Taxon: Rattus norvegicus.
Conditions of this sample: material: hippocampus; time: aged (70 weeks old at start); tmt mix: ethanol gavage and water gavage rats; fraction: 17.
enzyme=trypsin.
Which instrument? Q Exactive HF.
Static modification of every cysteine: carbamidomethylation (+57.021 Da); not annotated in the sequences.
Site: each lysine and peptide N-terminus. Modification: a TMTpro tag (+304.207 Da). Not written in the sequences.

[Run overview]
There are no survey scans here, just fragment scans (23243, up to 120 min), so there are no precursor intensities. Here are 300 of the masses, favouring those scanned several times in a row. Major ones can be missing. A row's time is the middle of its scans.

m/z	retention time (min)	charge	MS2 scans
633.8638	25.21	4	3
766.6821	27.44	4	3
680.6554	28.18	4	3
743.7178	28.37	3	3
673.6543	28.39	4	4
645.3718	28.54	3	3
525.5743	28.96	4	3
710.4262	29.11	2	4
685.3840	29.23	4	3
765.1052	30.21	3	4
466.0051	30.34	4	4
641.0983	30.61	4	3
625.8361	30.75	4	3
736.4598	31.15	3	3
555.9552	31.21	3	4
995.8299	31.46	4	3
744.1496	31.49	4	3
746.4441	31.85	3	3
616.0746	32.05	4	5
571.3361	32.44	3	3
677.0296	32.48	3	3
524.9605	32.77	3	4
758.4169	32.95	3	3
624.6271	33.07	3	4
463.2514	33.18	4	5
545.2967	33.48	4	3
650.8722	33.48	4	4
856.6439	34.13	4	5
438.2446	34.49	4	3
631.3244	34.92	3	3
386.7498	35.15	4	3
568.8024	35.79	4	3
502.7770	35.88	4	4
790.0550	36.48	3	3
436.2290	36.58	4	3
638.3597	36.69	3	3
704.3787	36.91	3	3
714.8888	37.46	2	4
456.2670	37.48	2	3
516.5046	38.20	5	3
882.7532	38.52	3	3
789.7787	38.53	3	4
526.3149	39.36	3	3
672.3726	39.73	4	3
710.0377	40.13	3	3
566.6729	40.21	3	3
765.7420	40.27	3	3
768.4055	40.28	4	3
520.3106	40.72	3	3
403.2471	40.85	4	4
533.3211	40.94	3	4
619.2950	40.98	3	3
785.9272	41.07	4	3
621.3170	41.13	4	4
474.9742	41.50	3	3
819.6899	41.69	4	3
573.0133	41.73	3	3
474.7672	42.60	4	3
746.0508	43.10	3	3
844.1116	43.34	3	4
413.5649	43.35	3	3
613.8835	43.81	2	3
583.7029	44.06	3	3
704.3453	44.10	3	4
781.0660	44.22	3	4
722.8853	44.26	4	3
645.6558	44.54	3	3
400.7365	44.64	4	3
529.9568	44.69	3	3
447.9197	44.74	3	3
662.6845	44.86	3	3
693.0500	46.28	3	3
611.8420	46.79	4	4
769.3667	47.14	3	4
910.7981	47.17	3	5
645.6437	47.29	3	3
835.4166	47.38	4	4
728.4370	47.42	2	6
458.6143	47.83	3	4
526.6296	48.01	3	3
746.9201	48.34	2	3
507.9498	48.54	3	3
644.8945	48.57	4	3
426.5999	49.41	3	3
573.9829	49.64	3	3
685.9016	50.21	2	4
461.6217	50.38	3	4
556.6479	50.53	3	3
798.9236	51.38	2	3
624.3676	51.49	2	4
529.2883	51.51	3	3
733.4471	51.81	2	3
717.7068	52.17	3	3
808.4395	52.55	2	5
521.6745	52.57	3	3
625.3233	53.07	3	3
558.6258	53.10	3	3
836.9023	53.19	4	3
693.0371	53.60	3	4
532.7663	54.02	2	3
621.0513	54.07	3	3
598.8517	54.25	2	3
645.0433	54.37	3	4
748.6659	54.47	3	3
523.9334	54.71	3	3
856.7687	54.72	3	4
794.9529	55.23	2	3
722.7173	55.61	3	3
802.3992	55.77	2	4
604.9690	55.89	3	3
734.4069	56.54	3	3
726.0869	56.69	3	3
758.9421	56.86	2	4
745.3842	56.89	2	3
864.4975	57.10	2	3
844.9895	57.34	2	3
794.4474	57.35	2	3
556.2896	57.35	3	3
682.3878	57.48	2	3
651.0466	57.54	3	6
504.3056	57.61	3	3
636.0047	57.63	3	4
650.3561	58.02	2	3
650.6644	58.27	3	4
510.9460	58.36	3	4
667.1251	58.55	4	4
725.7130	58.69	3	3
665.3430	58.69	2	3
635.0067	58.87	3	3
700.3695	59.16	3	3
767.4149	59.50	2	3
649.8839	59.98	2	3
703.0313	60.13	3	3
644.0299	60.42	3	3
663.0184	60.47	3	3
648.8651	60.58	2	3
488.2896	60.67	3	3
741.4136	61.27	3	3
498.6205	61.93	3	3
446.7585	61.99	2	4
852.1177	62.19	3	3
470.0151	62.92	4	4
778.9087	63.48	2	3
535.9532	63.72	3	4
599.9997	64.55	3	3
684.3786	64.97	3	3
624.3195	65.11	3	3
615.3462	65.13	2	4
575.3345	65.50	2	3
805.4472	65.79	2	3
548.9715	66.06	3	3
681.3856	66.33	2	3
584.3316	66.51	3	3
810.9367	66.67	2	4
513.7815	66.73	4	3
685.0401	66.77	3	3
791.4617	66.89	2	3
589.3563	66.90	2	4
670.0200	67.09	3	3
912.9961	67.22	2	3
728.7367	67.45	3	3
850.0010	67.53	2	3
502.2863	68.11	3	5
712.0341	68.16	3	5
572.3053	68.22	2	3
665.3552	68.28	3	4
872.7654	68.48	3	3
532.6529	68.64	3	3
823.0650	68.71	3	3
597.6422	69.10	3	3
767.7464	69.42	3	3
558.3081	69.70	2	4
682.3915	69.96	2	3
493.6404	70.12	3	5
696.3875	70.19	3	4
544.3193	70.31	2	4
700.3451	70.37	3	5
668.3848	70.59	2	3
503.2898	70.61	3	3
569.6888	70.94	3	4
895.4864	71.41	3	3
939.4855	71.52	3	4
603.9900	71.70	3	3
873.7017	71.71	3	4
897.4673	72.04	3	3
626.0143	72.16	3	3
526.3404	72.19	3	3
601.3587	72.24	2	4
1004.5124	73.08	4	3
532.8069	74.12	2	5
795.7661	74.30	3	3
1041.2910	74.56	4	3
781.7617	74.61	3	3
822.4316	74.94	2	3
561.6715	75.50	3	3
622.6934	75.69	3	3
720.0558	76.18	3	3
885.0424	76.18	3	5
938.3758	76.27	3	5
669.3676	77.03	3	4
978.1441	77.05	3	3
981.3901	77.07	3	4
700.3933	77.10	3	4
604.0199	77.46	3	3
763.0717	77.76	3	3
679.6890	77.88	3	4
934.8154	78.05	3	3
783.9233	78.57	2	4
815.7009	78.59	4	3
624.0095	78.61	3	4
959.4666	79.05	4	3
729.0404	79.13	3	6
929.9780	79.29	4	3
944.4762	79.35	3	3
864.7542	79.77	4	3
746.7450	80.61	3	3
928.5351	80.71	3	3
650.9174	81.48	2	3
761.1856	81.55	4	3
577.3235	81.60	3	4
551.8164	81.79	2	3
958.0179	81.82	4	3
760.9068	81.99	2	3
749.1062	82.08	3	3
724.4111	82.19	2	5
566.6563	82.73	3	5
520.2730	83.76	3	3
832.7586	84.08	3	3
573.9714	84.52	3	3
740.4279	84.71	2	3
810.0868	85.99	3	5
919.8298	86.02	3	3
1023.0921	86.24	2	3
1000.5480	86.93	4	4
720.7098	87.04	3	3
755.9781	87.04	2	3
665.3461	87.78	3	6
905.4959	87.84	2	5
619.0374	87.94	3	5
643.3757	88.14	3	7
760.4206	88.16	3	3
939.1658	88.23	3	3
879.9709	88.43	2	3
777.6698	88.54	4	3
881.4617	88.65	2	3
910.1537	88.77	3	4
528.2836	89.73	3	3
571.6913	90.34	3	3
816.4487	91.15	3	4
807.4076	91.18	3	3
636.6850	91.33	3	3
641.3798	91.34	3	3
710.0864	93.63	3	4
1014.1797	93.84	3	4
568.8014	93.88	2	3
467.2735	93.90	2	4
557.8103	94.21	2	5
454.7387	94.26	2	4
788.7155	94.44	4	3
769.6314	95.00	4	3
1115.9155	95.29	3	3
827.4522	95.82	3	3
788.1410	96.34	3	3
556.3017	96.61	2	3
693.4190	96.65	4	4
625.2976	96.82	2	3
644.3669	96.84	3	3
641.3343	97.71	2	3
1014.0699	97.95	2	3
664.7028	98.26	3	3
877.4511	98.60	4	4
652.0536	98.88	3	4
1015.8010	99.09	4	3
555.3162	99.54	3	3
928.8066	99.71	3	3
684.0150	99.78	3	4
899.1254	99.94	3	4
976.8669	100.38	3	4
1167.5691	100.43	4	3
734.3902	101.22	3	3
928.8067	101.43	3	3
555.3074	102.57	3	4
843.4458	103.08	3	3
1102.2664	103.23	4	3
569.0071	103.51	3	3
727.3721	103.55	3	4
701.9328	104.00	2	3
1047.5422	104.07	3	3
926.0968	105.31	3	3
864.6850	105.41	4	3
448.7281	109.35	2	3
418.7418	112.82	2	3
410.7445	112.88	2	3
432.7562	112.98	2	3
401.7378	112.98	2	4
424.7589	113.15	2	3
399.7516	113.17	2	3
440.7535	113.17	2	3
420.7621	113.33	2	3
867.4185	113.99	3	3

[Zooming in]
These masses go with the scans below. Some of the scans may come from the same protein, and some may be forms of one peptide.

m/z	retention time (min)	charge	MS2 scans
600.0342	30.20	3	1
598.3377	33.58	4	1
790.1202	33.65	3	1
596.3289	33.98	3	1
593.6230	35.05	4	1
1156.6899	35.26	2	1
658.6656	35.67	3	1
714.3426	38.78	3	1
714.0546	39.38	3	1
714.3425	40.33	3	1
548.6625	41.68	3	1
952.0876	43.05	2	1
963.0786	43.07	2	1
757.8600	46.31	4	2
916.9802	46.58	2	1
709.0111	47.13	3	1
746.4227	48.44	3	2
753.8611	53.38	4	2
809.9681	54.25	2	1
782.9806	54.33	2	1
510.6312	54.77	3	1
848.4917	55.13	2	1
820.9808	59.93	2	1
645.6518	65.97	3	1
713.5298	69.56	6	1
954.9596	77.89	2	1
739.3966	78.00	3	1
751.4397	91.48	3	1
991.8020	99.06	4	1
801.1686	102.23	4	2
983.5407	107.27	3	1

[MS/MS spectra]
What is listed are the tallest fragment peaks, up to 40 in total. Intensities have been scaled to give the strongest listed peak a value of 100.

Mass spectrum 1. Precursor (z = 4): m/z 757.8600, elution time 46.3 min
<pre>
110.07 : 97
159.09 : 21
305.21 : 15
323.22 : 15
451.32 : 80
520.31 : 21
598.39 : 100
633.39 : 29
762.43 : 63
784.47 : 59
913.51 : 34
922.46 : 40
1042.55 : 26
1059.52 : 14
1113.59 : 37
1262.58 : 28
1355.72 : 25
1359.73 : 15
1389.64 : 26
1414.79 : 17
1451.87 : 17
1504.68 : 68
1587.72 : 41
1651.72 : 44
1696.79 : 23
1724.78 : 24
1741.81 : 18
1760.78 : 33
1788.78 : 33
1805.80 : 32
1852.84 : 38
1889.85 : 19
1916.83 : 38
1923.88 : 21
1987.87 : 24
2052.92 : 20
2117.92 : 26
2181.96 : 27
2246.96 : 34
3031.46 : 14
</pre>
Peptide: SQLECHSDQNM[Oxidation]HQAEEWFK, 99%
Assigned peaks: 110.07: immonium H | 159.09: immonium W | 305.21: cleaved tag | 451.32: y1 | 520.31: b2 | 598.39: y2 | 633.39: b3 | 762.43: b4 | 784.47: y3 | 913.51: y4 | 922.46: b5 | 1042.55: y5 | 1059.52: b6 | 1113.59: y6 | 1389.64: b9

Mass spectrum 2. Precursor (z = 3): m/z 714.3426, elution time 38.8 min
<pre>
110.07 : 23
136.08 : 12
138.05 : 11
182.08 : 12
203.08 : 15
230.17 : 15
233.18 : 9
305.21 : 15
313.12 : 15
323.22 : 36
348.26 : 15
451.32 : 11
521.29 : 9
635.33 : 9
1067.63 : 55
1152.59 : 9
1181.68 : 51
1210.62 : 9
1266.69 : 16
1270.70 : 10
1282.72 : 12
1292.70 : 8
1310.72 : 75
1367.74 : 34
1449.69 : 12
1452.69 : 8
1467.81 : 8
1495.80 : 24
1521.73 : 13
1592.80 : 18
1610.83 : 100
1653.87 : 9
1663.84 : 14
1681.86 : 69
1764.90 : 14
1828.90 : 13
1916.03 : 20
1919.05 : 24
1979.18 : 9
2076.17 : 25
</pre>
Peptide: SENKNEGQDAM[Oxidation]MY, 95%
Assigned peaks: 136.08: immonium Y | 182.08: y1 | 305.21: cleaved tag | 313.12: y2 | 521.29: b2 | 635.33: b3 | 1067.63: b4 | 1181.68: b5 | 1282.72: a6 | 1292.70: b6-H2O | 1310.72: b6 | 1367.74: b7 | 1467.81: a8 | 1495.80: b8 | 1592.80: b9-H2O | 1610.83: b9 | 1653.87: a10 | 1663.84: b10-H2O | 1681.86: b10 | 1764.90: b11-CH4SO | 1828.90: b11

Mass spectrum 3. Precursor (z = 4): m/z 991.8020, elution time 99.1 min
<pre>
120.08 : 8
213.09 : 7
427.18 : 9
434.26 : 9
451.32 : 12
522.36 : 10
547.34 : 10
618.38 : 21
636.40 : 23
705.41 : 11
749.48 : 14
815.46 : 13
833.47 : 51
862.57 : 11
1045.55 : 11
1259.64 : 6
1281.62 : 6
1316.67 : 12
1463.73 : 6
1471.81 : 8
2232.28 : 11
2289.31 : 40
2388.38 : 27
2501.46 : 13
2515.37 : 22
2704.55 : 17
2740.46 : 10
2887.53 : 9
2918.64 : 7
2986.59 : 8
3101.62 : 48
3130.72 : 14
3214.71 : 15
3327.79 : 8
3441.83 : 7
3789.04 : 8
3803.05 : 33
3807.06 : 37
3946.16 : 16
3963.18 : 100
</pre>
Peptide: ELASQPDVDGFLVGGASLKPEFVDIINAK + a sodium ion in place of a proton (+21.982 Da) (site open), 90%
Assigned peaks: 120.08: immonium F | 213.09: int PD | 427.18: int PDVD | 434.26: b1 | 451.32: y1 | 522.36: y2 | 547.34: b2 | 618.38: b3 | 636.40: y3 | 705.41: b4 | 749.48: y4 | 815.46: b5-H2O | 833.47: b5 | 862.57: y5 | 1045.55: b7 | 1259.64: b9 | 1316.67: b10 | 1463.73: b11 | 1471.81: y10 | 2232.28: y15 | 2289.31: y16 | 2388.38: y17 | 2501.46: y18

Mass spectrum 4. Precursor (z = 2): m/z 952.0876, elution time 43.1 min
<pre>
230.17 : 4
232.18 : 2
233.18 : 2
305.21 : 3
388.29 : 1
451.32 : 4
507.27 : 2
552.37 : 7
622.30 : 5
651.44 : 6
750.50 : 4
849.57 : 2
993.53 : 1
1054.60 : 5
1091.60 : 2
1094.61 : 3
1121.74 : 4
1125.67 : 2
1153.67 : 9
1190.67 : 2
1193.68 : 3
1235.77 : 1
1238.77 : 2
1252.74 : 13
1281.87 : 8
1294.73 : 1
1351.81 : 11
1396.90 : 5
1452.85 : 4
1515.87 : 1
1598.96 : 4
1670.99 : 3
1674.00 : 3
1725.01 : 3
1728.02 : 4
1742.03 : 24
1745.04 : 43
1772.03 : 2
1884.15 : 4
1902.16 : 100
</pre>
Peptide: SDDKVVVTK, 99%
Assigned peaks: 305.21: cleaved tag | 451.32: y1 | 507.27: b2 | 552.37: y2 | 622.30: b3 | 651.44: y3 | 750.50: y4 | 849.57: y5 | 1054.60: b4 | 1125.67: a5 | 1153.67: b5 | 1252.74: b6 | 1281.87: y6 | 1351.81: b7 | 1396.90: y7 | 1452.85: b8

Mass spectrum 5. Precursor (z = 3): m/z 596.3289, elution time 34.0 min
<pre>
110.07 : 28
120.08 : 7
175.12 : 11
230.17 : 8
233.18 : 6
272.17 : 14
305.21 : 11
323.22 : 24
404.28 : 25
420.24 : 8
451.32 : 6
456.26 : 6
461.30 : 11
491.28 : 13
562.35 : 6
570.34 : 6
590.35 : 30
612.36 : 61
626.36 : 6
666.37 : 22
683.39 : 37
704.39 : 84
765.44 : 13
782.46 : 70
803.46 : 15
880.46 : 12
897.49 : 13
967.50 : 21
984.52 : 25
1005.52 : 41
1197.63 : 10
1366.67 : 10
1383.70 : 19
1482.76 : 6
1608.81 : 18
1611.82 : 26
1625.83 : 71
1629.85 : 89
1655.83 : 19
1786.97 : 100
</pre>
Peptide: VGENVSDVAPSRPR, 99%
Assigned peaks: 175.12: y1 | 272.17: y2 | 305.21: cleaved tag | 404.28: b1 | 461.30: b2 | 562.35: a3 | 590.35: b3 | 612.36: y5 | 666.37: y6-NH3 | 683.39: y6 | 704.39: b4 | 765.44: y7-NH3 | 782.46: y7 | 803.46: b5 | 880.46: y8-NH3 | 897.49: y8 | 967.50: y9-NH3 | 984.52: y9 | 1005.52: b7 | 1197.63: y11 | 1366.67: y13-NH3 | 1383.70: y13 | 1786.97: precursor

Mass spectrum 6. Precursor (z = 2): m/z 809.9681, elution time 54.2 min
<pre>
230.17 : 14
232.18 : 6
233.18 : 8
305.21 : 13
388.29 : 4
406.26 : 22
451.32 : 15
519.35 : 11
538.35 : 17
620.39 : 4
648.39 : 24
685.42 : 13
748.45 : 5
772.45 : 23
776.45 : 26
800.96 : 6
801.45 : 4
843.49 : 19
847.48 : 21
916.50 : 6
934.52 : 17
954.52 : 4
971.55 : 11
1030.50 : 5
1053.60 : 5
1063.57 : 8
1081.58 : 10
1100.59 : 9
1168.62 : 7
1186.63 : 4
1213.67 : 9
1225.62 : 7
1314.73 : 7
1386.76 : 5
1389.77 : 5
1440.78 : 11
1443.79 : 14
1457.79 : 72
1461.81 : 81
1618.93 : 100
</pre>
Peptide: TLEQASFSK, 99%
Assigned peaks: 305.21: cleaved tag | 406.26: b1 | 451.32: y1 | 519.35: b2 | 538.35: y2 | 620.39: a3 | 648.39: b3 | 685.42: y3 | 748.45: a4 | 772.45: y4 | 776.45: b4 | 800.96: precursor-H2O++ | 801.45: precursor-NH3++ | 843.49: y5 | 847.48: b5 | 916.50: b6-H2O | 934.52: b6 | 954.52: y6-NH3 | 971.55: y6 | 1063.57: b7-H2O | 1081.58: b7 | 1100.59: y7 | 1168.62: b8 | 1213.67: y8 | 1618.93: precursor

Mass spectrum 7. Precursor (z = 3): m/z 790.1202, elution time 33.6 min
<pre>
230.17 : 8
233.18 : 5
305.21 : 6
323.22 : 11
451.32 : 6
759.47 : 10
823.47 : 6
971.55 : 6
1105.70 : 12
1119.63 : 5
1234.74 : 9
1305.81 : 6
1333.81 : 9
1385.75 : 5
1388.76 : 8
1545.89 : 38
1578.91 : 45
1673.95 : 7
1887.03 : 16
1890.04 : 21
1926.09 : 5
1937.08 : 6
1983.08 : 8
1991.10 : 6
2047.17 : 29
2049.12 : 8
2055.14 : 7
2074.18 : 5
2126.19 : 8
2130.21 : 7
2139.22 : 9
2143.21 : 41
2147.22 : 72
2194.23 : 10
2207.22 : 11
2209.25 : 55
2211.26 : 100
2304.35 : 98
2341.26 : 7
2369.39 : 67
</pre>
Peptide: KRPDEVPDAGPM[Oxidation]K, 90%
Assigned peaks: 305.21: cleaved tag | 451.32: y1 | 759.47: y5-CH4SO | 823.47: y5 | 971.55: y7-CH4SO | 1105.70: b4 | 1234.74: b5 | 1305.81: a6 | 1333.81: b6 | 1545.89: b8 | 1673.95: b10

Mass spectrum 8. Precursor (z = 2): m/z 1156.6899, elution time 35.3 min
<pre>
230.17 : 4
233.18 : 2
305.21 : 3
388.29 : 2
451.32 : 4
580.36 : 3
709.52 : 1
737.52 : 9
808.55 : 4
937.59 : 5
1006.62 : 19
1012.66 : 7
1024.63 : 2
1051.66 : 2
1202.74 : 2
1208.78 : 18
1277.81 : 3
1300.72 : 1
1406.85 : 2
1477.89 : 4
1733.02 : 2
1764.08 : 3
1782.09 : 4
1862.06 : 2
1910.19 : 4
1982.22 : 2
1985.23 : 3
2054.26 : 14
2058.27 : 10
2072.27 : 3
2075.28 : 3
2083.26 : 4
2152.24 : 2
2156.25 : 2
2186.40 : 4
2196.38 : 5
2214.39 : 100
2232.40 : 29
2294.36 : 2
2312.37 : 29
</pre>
Peptide: KAES[Phospho]PVKEK, 99%
Assigned peaks: 305.21: cleaved tag | 451.32: y1 | 580.36: y2 | 709.52: a1 | 737.52: b1 | 808.55: b2 | 937.59: b3 | 1006.62: b4-H3PO4 | 1012.66: y3 | 1202.74: b6-H3PO4 | 1208.78: y5 | 1277.81: y6-H3PO4 | 1300.72: b6 | 1406.85: y7-H3PO4 | 1477.89: y8-H3PO4 | 1733.02: b7 | 1764.08: b8-H3PO4 | 1862.06: b8 | 2312.37: precursor

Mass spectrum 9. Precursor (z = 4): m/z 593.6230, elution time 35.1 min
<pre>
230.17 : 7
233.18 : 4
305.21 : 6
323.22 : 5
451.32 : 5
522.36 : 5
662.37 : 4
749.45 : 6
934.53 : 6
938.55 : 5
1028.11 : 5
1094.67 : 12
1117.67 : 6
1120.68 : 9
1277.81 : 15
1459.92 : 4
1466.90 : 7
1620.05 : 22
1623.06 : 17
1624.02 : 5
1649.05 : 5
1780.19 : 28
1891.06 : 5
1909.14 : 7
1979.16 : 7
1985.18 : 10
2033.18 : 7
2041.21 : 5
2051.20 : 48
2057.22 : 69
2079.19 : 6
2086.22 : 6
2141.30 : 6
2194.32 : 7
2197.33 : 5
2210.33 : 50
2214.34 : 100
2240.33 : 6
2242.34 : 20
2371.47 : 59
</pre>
Peptide: EEVKPKPEAK, 85%
Assigned peaks: 305.21: cleaved tag | 451.32: y1 | 522.36: y2 | 662.37: b3 | 1094.67: b4 | 1277.81: y6 | 1624.02: b6 | 2371.47: precursor

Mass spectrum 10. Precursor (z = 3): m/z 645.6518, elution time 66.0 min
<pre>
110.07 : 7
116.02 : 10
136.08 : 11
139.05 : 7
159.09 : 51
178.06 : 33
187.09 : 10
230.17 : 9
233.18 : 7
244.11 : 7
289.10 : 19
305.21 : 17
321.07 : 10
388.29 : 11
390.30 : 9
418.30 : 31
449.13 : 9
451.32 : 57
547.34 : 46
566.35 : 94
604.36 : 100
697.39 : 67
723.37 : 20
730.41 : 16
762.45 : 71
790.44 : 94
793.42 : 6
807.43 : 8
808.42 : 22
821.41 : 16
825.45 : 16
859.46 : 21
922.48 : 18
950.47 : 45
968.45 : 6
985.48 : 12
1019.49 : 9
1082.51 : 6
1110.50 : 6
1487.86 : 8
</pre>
Peptide: LEGWCCQMDK, 99%
Assigned peaks: 159.09: immonium W | 244.11: int GW | 289.10: int CQ | 305.21: cleaved tag | 321.07: int CC | 390.30: a1 | 418.30: b1 | 449.13: int CCQ | 451.32: y1 | 547.34: b2 | 566.35: y2 | 604.36: b3 | 697.39: y3 | 762.45: a4 | 790.44: b4 | 807.43: y4-H2O | 808.42: y4-NH3 | 825.45: y4 | 922.48: a5 | 950.47: b5 | 968.45: y5-NH3 | 985.48: y5 | 1082.51: a6 | 1110.50: b6

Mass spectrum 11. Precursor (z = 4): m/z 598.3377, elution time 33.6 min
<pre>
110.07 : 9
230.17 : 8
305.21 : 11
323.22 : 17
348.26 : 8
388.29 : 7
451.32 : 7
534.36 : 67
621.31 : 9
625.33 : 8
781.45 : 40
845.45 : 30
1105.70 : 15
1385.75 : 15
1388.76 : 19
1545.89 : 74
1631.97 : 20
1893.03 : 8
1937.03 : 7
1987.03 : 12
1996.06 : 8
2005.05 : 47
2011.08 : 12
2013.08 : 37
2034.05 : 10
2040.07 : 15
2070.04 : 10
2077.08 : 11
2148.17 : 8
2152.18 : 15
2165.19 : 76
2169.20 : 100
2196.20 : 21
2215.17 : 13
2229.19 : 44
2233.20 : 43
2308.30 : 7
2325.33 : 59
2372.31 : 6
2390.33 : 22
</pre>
Peptide: unknown

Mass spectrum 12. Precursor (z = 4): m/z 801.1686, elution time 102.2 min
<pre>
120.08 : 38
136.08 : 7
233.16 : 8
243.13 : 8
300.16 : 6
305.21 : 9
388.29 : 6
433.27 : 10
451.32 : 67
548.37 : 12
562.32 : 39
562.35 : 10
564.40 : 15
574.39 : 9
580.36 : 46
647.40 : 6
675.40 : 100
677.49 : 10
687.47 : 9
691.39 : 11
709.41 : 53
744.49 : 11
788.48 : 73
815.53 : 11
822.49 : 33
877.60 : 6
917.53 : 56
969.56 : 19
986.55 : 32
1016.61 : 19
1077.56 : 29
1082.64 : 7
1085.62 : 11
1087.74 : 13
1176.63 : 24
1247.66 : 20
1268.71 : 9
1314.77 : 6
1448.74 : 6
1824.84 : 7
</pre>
Peptide: QELIECVANSDEQLGELFLEEK, 99%
Assigned peaks: 120.08: immonium F | 243.13: int EL | 300.16: int LGE | 305.21: cleaved tag | 433.27: b1 | 451.32: y1 | 562.32: b2 | 562.35: y2-H2O | 580.36: y2 | 647.40: a3 | 675.40: b3 | 691.39: y9++ | 709.41: y3 | 788.48: b4 | 822.49: y4 | 917.53: b5 | 969.56: y5 | 1077.56: b6 | 1082.64: y6 | 1176.63: b7 | 1247.66: b8 | 1268.71: y8 | 1448.74: b10
Probably mixed in: VAVLGASGGIGQPLSLLLK, charge 3, m/z 801.17; its peaks: 564.40: y2 | 574.39: b3 | 677.49: y3 | 687.47: b4 | 744.49: b5 | 815.53: b6 | 877.60: y5 | 1016.61: b9 | 1087.74: y7 | 1314.77: b12

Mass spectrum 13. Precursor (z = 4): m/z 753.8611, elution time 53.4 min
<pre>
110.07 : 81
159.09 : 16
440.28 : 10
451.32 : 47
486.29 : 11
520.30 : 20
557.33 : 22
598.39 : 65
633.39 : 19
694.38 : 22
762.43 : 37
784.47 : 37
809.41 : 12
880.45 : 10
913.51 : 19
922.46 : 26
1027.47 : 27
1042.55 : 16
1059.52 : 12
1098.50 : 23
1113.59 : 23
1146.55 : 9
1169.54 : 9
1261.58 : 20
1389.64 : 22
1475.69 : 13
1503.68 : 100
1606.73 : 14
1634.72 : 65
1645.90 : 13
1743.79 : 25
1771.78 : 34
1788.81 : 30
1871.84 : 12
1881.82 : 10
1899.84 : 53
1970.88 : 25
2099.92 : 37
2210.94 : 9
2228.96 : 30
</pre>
Compared with scan 1, this peptide measures about 16.00 Da lighter. Recurring here: scan 1's b6, b9, y1, y2, y3, y4, y5 and y6.
Peptide: SQLECHSDQNMHQAEEWFK, 99%
Assigned peaks: 110.07: immonium H | 159.09: immonium W | 451.32: y1 | 520.30: b2 | 598.39: y2 | 633.39: b3 | 762.43: b4 | 784.47: y3 | 913.51: y4 | 922.46: b5 | 1042.55: y5 | 1059.52: b6 | 1113.59: y6 | 1146.55: b7 | 1261.58: b8 | 1389.64: b9 | 1475.69: a10 | 1503.68: b10 | 1606.73: a11 | 1634.72: b11 | 1743.79: a12 | 1771.78: b12 | 1871.84: a13 | 1881.82: b13-H2O | 1899.84: b13 | 1970.88: b14 | 2099.92: b15 | 2210.94: b16-H2O | 2228.96: b16

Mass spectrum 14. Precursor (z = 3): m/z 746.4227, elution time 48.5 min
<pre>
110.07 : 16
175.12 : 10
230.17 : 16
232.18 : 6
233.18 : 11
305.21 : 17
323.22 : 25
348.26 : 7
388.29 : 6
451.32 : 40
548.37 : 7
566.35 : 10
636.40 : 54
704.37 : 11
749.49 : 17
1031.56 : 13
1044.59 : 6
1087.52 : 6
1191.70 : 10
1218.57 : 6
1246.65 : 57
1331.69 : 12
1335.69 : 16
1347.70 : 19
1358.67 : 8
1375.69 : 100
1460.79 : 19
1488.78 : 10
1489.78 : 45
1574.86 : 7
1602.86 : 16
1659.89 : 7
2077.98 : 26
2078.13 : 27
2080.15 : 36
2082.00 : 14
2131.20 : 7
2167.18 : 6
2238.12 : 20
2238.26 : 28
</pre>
Peptide: RHIFGESDELIGQK, 90%
Assigned peaks: 110.07: immonium H | 305.21: cleaved tag | 451.32: y1 | 636.40: y3 | 749.49: y4 | 1044.59: b6 | 1246.65: b8 | 1347.70: a9 | 1358.67: b9-NH3 | 1375.69: b9 | 1460.79: a10 | 1488.78: b10

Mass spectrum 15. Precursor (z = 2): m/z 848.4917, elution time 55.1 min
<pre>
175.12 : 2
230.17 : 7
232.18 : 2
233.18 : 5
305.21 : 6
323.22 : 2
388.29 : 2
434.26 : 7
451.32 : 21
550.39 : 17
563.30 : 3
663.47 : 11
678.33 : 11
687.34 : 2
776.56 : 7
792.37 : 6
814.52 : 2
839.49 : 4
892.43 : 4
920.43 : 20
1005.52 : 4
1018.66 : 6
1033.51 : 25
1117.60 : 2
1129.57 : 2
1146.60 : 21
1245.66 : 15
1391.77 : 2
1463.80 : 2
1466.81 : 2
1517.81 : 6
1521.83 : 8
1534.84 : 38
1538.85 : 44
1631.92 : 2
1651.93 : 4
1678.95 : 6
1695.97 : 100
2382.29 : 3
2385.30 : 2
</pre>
Peptide: EEDNQLIVK, 99%
Assigned peaks: 305.21: cleaved tag | 434.26: b1 | 451.32: y1 | 550.39: y2 | 563.30: b2 | 663.47: y3 | 678.33: b3 | 776.56: y4 | 792.37: b4 | 839.49: precursor-H2O++ | 892.43: a5 | 920.43: b5 | 1005.52: a6 | 1018.66: y6 | 1033.51: b6 | 1129.57: b7-NH3 | 1146.60: b7 | 1245.66: b8 | 1695.97: precursor

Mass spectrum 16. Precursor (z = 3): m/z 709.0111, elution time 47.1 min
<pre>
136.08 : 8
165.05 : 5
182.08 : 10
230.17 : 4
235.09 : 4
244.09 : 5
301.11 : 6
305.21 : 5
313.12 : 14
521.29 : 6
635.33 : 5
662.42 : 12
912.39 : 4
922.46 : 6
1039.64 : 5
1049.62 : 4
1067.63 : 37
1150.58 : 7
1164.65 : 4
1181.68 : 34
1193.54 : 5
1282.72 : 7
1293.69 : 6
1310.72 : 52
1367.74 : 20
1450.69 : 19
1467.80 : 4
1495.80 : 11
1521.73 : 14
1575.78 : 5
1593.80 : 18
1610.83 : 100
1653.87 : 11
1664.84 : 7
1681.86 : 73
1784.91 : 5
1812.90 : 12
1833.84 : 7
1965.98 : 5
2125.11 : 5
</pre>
Against scan 2, the neutral mass is about 15.99 Da lighter. Recurring here: scan 2's b5, b6, b7, b8, b9, b10, y1 and y2. Moved by the same mass: scan 2's b11 to 1812.90.
Peptide: SENKNEGQDAMMY, 99%
Assigned peaks: 136.08: immonium Y | 182.08: y1 | 244.09: int EN | 301.11: int NEG | 305.21: cleaved tag | 313.12: y2 | 521.29: b2 | 635.33: b3 | 1039.64: a4 | 1049.62: b4-H2O | 1067.63: b4 | 1164.65: b5-NH3 | 1181.68: b5 | 1282.72: a6 | 1293.69: b6-NH3 | 1310.72: b6 | 1367.74: b7 | 1467.80: a8 | 1495.80: b8 | 1593.80: b9-NH3 | 1610.83: b9 | 1653.87: a10 | 1664.84: b10-NH3 | 1681.86: b10 | 1784.91: a11 | 1812.90: b11

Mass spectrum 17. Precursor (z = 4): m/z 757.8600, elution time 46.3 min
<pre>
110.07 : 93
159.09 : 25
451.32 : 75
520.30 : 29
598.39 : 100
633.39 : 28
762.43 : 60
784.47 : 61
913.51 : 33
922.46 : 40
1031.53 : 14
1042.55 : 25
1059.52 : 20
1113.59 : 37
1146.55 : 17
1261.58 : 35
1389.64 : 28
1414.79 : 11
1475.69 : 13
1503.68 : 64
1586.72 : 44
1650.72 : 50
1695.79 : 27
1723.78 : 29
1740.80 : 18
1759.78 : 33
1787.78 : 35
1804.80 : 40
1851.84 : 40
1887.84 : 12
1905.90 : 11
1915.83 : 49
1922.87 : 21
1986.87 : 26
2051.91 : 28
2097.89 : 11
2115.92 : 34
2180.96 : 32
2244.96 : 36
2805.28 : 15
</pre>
Same precursor as scan 1 and at about the same time. Shared peaks include that scan's b6, b9, y1, y2, y3, y4, y5 and y6.
Peptide: SQLECHSDQNM[Oxidation]HQAEEWFK, 99%
Assigned peaks: 110.07: immonium H | 159.09: immonium W | 451.32: y1 | 520.30: b2 | 598.39: y2 | 633.39: b3 | 762.43: b4 | 784.47: y3 | 913.51: y4 | 922.46: b5 | 1031.53: a6 | 1042.55: y5 | 1059.52: b6 | 1113.59: y6 | 1146.55: b7 | 1261.58: b8 | 1389.64: b9 | 1475.69: a10 | 1503.68: b10 | 1586.72: b11-CH4SO | 1650.72: b11 | 1723.78: b12-CH4SO | 1759.78: a12 | 1787.78: b12 | 1851.84: b13-CH4SO | 1887.84: a13 | 1905.90: y13-CH4SO | 1915.83: b13 | 1922.87: b14-CH4SO | 1986.87: b14 | 2051.91: b15-CH4SO | 2097.89: b15-H2O | 2115.92: b15 | 2180.96: b16-CH4SO | 2244.96: b16

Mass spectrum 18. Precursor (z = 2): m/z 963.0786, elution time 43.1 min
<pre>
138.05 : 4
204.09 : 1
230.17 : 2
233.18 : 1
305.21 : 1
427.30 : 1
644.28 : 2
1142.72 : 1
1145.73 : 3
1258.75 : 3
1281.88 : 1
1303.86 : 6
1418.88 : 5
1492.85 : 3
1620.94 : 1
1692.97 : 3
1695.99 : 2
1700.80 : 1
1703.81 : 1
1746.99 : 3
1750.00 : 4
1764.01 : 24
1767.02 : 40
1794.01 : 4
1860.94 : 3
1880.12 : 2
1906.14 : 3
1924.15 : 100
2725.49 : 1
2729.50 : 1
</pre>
Peptide: SDDKVVVTK plus a sodium ion in place of a proton (+21.982 Da), site not determined, 40%
Assigned peaks: 305.21: cleaved tag | 644.28: b3 | 1281.88: y6 | 1418.88: y7

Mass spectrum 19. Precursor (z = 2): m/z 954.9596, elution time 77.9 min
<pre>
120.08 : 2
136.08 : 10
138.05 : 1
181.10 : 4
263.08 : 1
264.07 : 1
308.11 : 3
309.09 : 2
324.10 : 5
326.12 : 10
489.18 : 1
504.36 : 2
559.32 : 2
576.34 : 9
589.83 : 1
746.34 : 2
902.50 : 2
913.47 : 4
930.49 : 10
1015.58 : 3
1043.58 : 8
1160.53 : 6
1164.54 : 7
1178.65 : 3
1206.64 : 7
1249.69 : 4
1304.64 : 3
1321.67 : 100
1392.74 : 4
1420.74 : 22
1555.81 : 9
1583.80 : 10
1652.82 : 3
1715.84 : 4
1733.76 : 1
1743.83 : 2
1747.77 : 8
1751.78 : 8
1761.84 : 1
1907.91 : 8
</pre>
Peptide: RDPQELYDVYCF, 99%
Assigned peaks: 120.08: immonium F | 136.08: immonium Y | 308.11: y2-H2O | 324.10: int YC | 326.12: y2 | 489.18: y3 | 559.32: b2-NH3 | 576.34: b2 | 746.34: int PQELYD | 902.50: a5 | 913.47: b5-NH3 | 930.49: b5 | 1015.58: a6 | 1043.58: b6 | 1178.65: a7 | 1206.64: b7 | 1304.64: b8-NH3 | 1321.67: b8 | 1392.74: a9 | 1420.74: b9 | 1555.81: a10 | 1583.80: b10 | 1715.84: a11 | 1743.83: b11

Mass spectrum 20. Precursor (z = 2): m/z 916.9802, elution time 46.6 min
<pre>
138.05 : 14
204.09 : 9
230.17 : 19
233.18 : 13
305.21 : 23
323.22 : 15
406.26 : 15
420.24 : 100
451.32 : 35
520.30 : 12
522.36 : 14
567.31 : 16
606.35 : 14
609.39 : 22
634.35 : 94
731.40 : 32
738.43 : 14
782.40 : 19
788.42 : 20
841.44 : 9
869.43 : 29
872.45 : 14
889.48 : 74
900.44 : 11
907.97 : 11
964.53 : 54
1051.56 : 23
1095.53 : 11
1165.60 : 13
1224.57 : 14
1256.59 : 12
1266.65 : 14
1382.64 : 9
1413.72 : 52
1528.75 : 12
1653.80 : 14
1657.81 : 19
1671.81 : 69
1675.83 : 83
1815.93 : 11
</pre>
Peptide: N[Deamidated]FTNSPEESAK, 99%
Assigned peaks: 305.21: cleaved tag | 420.24: b1 | 451.32: y1 | 522.36: y2 | 567.31: b2 | 609.39: y3 | 738.43: y4 | 782.40: b4 | 841.44: a5 | 869.43: b5 | 907.97: precursor-H2O++ | 964.53: y6 | 1051.56: y7 | 1095.53: b7 | 1165.60: y8 | 1224.57: b8 | 1266.65: y9 | 1382.64: b10 | 1413.72: y10

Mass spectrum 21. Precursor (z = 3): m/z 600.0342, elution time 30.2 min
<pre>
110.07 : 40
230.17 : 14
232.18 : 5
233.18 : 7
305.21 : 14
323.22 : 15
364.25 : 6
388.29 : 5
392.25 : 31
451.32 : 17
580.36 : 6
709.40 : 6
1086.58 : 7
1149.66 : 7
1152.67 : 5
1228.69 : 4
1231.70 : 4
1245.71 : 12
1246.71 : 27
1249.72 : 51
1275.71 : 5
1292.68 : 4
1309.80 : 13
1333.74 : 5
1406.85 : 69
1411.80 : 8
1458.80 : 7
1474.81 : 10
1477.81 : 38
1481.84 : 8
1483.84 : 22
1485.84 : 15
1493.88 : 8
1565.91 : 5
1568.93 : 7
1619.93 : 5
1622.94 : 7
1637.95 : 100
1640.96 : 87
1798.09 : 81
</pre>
Peptide: SPPAKEEK, 99%
Assigned peaks: 305.21: cleaved tag | 364.25: a1 | 392.25: b1 | 451.32: y1 | 580.36: y2 | 709.40: y3 | 1309.80: y6 | 1406.85: y7 | 1798.09: precursor

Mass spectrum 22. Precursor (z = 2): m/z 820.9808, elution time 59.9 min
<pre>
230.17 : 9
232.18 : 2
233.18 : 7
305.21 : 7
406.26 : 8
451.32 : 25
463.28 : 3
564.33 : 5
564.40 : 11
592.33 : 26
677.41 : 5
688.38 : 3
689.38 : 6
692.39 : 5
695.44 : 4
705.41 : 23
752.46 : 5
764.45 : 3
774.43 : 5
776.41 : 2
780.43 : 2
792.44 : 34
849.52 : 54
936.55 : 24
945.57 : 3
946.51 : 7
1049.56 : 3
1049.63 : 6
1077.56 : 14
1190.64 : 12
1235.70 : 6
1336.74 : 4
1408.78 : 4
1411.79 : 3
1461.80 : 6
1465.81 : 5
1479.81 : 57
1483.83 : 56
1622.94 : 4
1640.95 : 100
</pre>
Peptide: TGEISPGMIK, 99%
Assigned peaks: 305.21: cleaved tag | 406.26: b1 | 451.32: y1 | 463.28: b2 | 564.33: a3 | 564.40: y2 | 592.33: b3 | 677.41: a4 | 695.44: y3 | 705.41: b4 | 752.46: y4 | 764.45: a5 | 774.43: b5-H2O | 792.44: b5 | 849.52: y5 | 936.55: y6 | 946.51: b7 | 1049.56: a8 | 1049.63: y7 | 1077.56: b8 | 1190.64: b9 | 1235.70: y9 | 1640.95: precursor

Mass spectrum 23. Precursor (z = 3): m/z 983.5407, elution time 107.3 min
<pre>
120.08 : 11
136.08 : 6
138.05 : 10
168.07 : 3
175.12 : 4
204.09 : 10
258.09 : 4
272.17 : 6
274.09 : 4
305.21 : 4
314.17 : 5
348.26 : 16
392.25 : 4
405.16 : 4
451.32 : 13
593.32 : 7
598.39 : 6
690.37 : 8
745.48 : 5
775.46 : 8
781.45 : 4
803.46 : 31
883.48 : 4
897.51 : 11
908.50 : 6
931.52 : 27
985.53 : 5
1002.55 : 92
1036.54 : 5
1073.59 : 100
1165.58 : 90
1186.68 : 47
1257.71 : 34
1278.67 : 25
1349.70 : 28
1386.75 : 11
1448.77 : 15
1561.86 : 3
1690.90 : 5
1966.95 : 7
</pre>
Peptide: SGSGPIQAALAELVALPCFFTLQPR isolated at M+1, 99%
Assigned peaks: 120.08: immonium F | 175.12: y1 | 258.09: int PC | 272.17: y2 | 305.21: cleaved tag | 314.17: int LAE | 392.25: b1 | 405.16: int PCF | 593.32: b4 | 690.37: b5 | 775.46: a6 | 803.46: b6 | 908.50: y7 | 931.52: b7 | 985.53: b8-NH3 | 1002.55: b8 | 1073.59: b9 | 1165.58: y9 | 1186.68: b10 | 1257.71: b11 | 1278.67: y10 | 1349.70: y11 | 1386.75: b12 | 1448.77: y12 | 1561.86: y13 | 1690.90: y14

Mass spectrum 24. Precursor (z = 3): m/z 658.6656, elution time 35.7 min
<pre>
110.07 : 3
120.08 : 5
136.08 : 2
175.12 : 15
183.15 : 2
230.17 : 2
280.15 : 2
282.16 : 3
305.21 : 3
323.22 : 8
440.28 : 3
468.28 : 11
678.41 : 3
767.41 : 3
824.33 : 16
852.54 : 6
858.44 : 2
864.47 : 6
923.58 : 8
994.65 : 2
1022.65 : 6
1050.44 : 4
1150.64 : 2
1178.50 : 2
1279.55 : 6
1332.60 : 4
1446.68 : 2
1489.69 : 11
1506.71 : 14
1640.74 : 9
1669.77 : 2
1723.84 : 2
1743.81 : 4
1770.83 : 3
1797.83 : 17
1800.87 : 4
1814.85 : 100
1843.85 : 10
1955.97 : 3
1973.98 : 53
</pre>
Peptide: YPITQSRPGCYGDR, 90%
Assigned peaks: 136.08: immonium Y | 175.12: y1 | 305.21: cleaved tag | 440.28: a1 | 468.28: b1 | 678.41: b3 | 824.33: y7 | 1050.44: y9-NH3 | 1178.50: y10-NH3 | 1279.55: y11-NH3 | 1489.69: y13-NH3 | 1506.71: y13 | 1973.98: precursor

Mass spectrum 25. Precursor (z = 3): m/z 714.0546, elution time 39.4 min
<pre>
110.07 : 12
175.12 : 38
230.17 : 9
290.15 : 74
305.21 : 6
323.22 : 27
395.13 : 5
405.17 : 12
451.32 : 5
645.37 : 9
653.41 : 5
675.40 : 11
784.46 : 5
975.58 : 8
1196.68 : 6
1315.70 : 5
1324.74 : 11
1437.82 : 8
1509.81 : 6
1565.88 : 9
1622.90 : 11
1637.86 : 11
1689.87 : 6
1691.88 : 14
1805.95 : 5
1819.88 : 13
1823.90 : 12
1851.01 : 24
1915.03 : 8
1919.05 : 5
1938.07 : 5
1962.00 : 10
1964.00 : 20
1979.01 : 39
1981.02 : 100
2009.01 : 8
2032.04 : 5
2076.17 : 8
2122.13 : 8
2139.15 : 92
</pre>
Peptide: SNEKEQLQGLN[Deamidated]DR, 99%
Assigned peaks: 175.12: y1 | 290.15: y2 | 305.21: cleaved tag | 405.17: y3 | 1196.68: b5 | 1324.74: b6 | 1437.82: b7 | 1565.88: b8 | 1622.90: b9 | 1851.01: b11

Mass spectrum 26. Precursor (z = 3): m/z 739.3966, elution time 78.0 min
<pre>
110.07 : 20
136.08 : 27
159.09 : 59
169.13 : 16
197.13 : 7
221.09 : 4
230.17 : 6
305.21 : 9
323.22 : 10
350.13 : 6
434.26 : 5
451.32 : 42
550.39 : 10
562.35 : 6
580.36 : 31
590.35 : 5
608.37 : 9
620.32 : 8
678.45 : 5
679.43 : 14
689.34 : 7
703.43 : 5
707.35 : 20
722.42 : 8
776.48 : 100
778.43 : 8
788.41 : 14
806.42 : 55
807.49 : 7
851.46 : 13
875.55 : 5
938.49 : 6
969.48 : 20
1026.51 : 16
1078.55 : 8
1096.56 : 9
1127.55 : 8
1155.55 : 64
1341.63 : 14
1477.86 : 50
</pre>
Peptide: EADSVYGEWVPVEK, 99%
Assigned peaks: 136.08: immonium Y | 159.09: immonium W | 169.13: int VP-CO | 197.13: int VP | 221.09: int YG | 305.21: cleaved tag | 350.13: int YGE | 434.26: b1 | 451.32: y1 | 562.35: y2-H2O | 580.36: y2 | 620.32: b3 | 679.43: y3 | 689.34: b4-H2O | 707.35: b4 | 776.48: y4 | 778.43: a5 | 788.41: b5-H2O | 806.42: b5 | 875.55: y5 | 969.48: b6 | 1026.51: b7 | 1127.55: a8 | 1155.55: b8 | 1341.63: b9

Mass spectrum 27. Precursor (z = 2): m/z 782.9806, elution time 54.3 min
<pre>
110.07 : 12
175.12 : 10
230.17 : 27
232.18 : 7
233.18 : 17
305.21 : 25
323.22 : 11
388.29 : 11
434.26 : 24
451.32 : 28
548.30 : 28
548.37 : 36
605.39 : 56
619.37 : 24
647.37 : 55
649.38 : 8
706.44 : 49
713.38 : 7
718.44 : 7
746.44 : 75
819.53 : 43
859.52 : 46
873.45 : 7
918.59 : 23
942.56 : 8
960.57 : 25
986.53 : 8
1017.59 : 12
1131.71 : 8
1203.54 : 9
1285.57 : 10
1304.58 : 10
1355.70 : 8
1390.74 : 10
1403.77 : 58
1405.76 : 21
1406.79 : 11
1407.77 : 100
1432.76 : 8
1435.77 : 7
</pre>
Peptide: ENVVLTGPK, 99%
Assigned peaks: 305.21: cleaved tag | 434.26: b1 | 451.32: y1 | 548.30: b2 | 548.37: y2 | 605.39: y3 | 619.37: a3 | 647.37: b3 | 706.44: y4 | 718.44: a4 | 746.44: b4 | 819.53: y5 | 859.52: b5 | 918.59: y6 | 942.56: b6-H2O | 960.57: b6 | 1017.59: b7 | 1131.71: y8

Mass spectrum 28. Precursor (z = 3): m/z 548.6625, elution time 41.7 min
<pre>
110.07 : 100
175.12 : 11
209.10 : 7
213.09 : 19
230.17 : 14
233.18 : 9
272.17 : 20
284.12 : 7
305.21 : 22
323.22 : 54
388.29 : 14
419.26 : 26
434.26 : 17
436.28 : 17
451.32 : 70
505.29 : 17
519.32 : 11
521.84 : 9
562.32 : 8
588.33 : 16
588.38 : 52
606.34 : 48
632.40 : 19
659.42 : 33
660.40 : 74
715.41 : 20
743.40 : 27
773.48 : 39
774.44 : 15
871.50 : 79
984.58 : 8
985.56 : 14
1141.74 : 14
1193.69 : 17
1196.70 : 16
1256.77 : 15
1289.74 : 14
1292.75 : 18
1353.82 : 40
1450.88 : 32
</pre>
Peptide: NQILPDAHK, 99%
Assigned peaks: 110.07: immonium H | 209.10: int AH | 213.09: int PD | 284.12: int PDA | 305.21: cleaved tag | 419.26: b1 | 451.32: y1 | 519.32: a2 | 588.33: b8-H2O++ | 588.38: y2 | 632.40: a3 | 659.42: y3 | 660.40: b3 | 773.48: b4 | 774.44: y4 | 871.50: y5 | 984.58: y6 | 985.56: b6

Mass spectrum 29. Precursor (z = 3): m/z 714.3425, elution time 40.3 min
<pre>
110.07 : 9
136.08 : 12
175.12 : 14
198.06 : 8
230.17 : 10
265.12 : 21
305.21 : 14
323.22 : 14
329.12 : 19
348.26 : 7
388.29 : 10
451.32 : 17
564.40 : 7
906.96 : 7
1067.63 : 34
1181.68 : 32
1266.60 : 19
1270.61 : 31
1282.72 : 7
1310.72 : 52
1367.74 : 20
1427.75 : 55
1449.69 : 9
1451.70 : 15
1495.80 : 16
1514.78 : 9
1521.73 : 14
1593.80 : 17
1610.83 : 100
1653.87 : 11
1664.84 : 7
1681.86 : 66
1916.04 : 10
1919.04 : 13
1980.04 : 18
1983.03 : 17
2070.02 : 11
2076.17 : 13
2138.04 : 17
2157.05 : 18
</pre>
The same precursor as scan 2, but 2 min later. A modification may sit on another residue here, which would move the fragments between the two sites. Shared peaks include that scan's b4, b5, b6, b7, b8, b9 and b10.
Peptide: SENKNEGQDAMM[Oxidation]Y, 99%
Assigned peaks: 136.08: immonium Y | 265.12: y2-CH4SO | 305.21: cleaved tag | 329.12: y2 | 906.96: b11++ | 1067.63: b4 | 1181.68: b5 | 1282.72: a6 | 1310.72: b6 | 1367.74: b7 | 1495.80: b8 | 1593.80: b9-NH3 | 1610.83: b9 | 1653.87: a10 | 1664.84: b10-NH3 | 1681.86: b10

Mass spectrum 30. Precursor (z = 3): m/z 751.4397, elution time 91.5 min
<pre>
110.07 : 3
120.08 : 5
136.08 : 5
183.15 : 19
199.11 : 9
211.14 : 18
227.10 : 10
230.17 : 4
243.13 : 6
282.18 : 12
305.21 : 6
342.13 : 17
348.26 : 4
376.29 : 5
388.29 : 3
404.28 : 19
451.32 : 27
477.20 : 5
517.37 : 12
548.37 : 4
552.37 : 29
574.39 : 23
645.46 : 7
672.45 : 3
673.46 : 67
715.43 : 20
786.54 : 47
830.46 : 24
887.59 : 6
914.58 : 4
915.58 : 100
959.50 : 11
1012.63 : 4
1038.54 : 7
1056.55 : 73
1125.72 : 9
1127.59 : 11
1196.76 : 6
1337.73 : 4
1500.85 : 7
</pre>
Peptide: VIGVLEPLAPEDYTK, 99%
Assigned peaks: 136.08: immonium Y | 183.15: int PL-CO | 199.11: int EP-CO | 211.14: int PL | 227.10: int EP | 243.13: int LE | 282.18: int PLA | 305.21: cleaved tag | 342.13: int PED | 376.29: a1 | 404.28: b1 | 451.32: y1 | 517.37: b2 | 552.37: y2 | 574.39: b3 | 645.46: a4 | 673.46: b4 | 715.43: y3 | 786.54: b5 | 830.46: y4 | 887.59: a6 | 915.58: b6 | 959.50: y5 | 1012.63: b7 | 1038.54: y6-H2O | 1056.55: y6 | 1125.72: b8 | 1127.59: y7 | 1196.76: b9 | 1337.73: y9

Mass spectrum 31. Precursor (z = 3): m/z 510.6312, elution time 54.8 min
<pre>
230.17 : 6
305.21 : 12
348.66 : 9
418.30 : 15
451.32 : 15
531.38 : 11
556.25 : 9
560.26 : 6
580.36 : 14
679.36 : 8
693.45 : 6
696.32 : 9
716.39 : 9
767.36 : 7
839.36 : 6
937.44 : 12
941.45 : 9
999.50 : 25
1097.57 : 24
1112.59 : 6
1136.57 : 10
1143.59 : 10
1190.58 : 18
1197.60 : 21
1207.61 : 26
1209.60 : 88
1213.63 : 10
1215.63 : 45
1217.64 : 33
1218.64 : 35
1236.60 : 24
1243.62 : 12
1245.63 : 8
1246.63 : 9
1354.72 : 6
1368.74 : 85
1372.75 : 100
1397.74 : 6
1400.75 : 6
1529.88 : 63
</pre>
Peptide: unidentified

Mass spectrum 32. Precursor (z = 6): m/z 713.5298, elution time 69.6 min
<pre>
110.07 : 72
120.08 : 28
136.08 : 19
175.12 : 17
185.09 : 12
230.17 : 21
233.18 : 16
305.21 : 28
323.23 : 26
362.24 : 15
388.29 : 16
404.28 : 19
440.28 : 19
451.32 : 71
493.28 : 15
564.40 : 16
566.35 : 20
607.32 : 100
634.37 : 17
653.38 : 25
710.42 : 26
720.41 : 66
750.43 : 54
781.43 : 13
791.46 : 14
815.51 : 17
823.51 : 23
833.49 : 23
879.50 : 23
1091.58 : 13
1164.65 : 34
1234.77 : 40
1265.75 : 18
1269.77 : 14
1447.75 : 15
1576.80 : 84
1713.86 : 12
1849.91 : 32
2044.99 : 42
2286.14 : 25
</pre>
Peptide: GMNLLSGDENLGSEVGTQETLLHPGEEPHDGGHLK, 90%
Assigned peaks: 110.07: immonium H | 305.21: cleaved tag | 362.24: b1 | 451.32: y1 | 493.28: b2 | 564.40: y2 | 607.32: b3 | 720.41: b4 | 815.51: y5 | 833.49: b5 | 1164.65: y8 | 1576.80: y12 | 1713.86: y13

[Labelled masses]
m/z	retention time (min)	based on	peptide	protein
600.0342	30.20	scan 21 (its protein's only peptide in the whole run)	SPPAKEEK	Slc18a2 (rests on one peptide)
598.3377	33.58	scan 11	unlabelled	-
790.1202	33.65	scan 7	KRPDEVPDAGPM[Oxidation]K	Nptn
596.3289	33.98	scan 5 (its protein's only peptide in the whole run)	VGENVSDVAPSRPR	Tubgcp6 (rests on one peptide)
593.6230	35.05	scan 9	EEVKPKPEAK	Nefm
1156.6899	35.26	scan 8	KAES[Phospho]PVKEK	Nefm
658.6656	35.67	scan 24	YPITQSRPGCYGDR	Ncan
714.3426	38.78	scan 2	SENKNEGQDAM[Oxidation]MY	Nptn
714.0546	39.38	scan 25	SNEKEQLQGLN[Deamidated]DR	Nefm
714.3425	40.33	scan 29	SENKNEGQDAMM[Oxidation]Y	Nptn
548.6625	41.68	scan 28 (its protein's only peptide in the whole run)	NQILPDAHK	Atg2a (rests on one peptide)
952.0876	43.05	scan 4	SDDKVVVTK	Nefm
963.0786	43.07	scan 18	SDDKVVVTK + a sodium ion in place of a proton (+21.982 Da) (site open) (only a guess)	Nefm, if the peptide is right
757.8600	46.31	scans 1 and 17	SQLECHSDQNM[Oxidation]HQAEEWFK	Nefm
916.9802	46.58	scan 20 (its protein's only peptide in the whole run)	N[Deamidated]FTNSPEESAK	Impact (rests on one peptide)
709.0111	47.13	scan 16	SENKNEGQDAMMY	Nptn
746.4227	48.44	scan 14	RHIFGESDELIGQK	Tpi1
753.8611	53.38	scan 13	SQLECHSDQNMHQAEEWFK	Nefm
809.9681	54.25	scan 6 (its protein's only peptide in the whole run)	TLEQASFSK	Mettl7a (rests on one peptide)
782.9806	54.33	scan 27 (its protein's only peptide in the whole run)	ENVVLTGPK	Ythdc2 (rests on one peptide)
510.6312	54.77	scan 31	unlabelled	-
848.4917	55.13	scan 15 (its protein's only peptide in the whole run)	EEDNQLIVK	Cd82 (rests on one peptide)
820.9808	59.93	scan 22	TGEISPGMIK	Tpi1
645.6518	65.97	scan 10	LEGWCCQMDK	Dlgap4
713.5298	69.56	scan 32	GMNLLSGDENLGSEVGTQETLLHPGEEPHDGGHLK	Son
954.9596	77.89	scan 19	RDPQELYDVYCF	Ncan
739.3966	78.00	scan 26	EADSVYGEWVPVEK	Son
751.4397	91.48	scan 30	VIGVLEPLAPEDYTK	Gfm1
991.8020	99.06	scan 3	ELASQPDVDGFLVGGASLKPEFVDIINAK with a sodium ion in place of a proton (+21.982 Da) (unlocalised)	Tpi1
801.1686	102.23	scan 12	QELIECVANSDEQLGELFLEEK	Gfm1
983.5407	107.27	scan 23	SGSGPIQAALAELVALPCFFTLQPR isolated at M+1	Ncan

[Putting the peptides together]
- Scans 1, 4, 8, 9, 13, 17 and 25: 5 peptides of Neurofilament medium polypeptide (Nefm, P12839). These scans cover residues 98-110, 274-292, 612-621, 664-672 and 778-786 of its 846 residues. Scan 18 may belong here too.
- Scans 2, 7, 16 and 29: 2 peptides of Neuroplastin (Nptn, P97546). These scans cover residues 245-257 and 363-375 of its 393 residues.
- Scans 3, 14 and 22: 3 peptides of Triosephosphate isomerase (Tpi1, P48500). These scans cover residues 76-85, 100-113 and 220-248 of its 249 residues.
- Scans 12 and 30: 2 peptides of Elongation factor G, mitochondrial (Gfm1, Q07803). These scans cover residues 252-273 and 552-566 of its 751 residues.
- Scans 19, 23 and 24: 3 peptides of Neurocan core protein (Ncan, P55067). These scans cover residues 41-65, 217-230 and 242-253 of its 1257 residues.
- Scans 26 and 32: 2 peptides of Protein SON (Son, F1MAQ7). These scans cover residues 1510-1544 and 2207-2220 of its 2446 residues.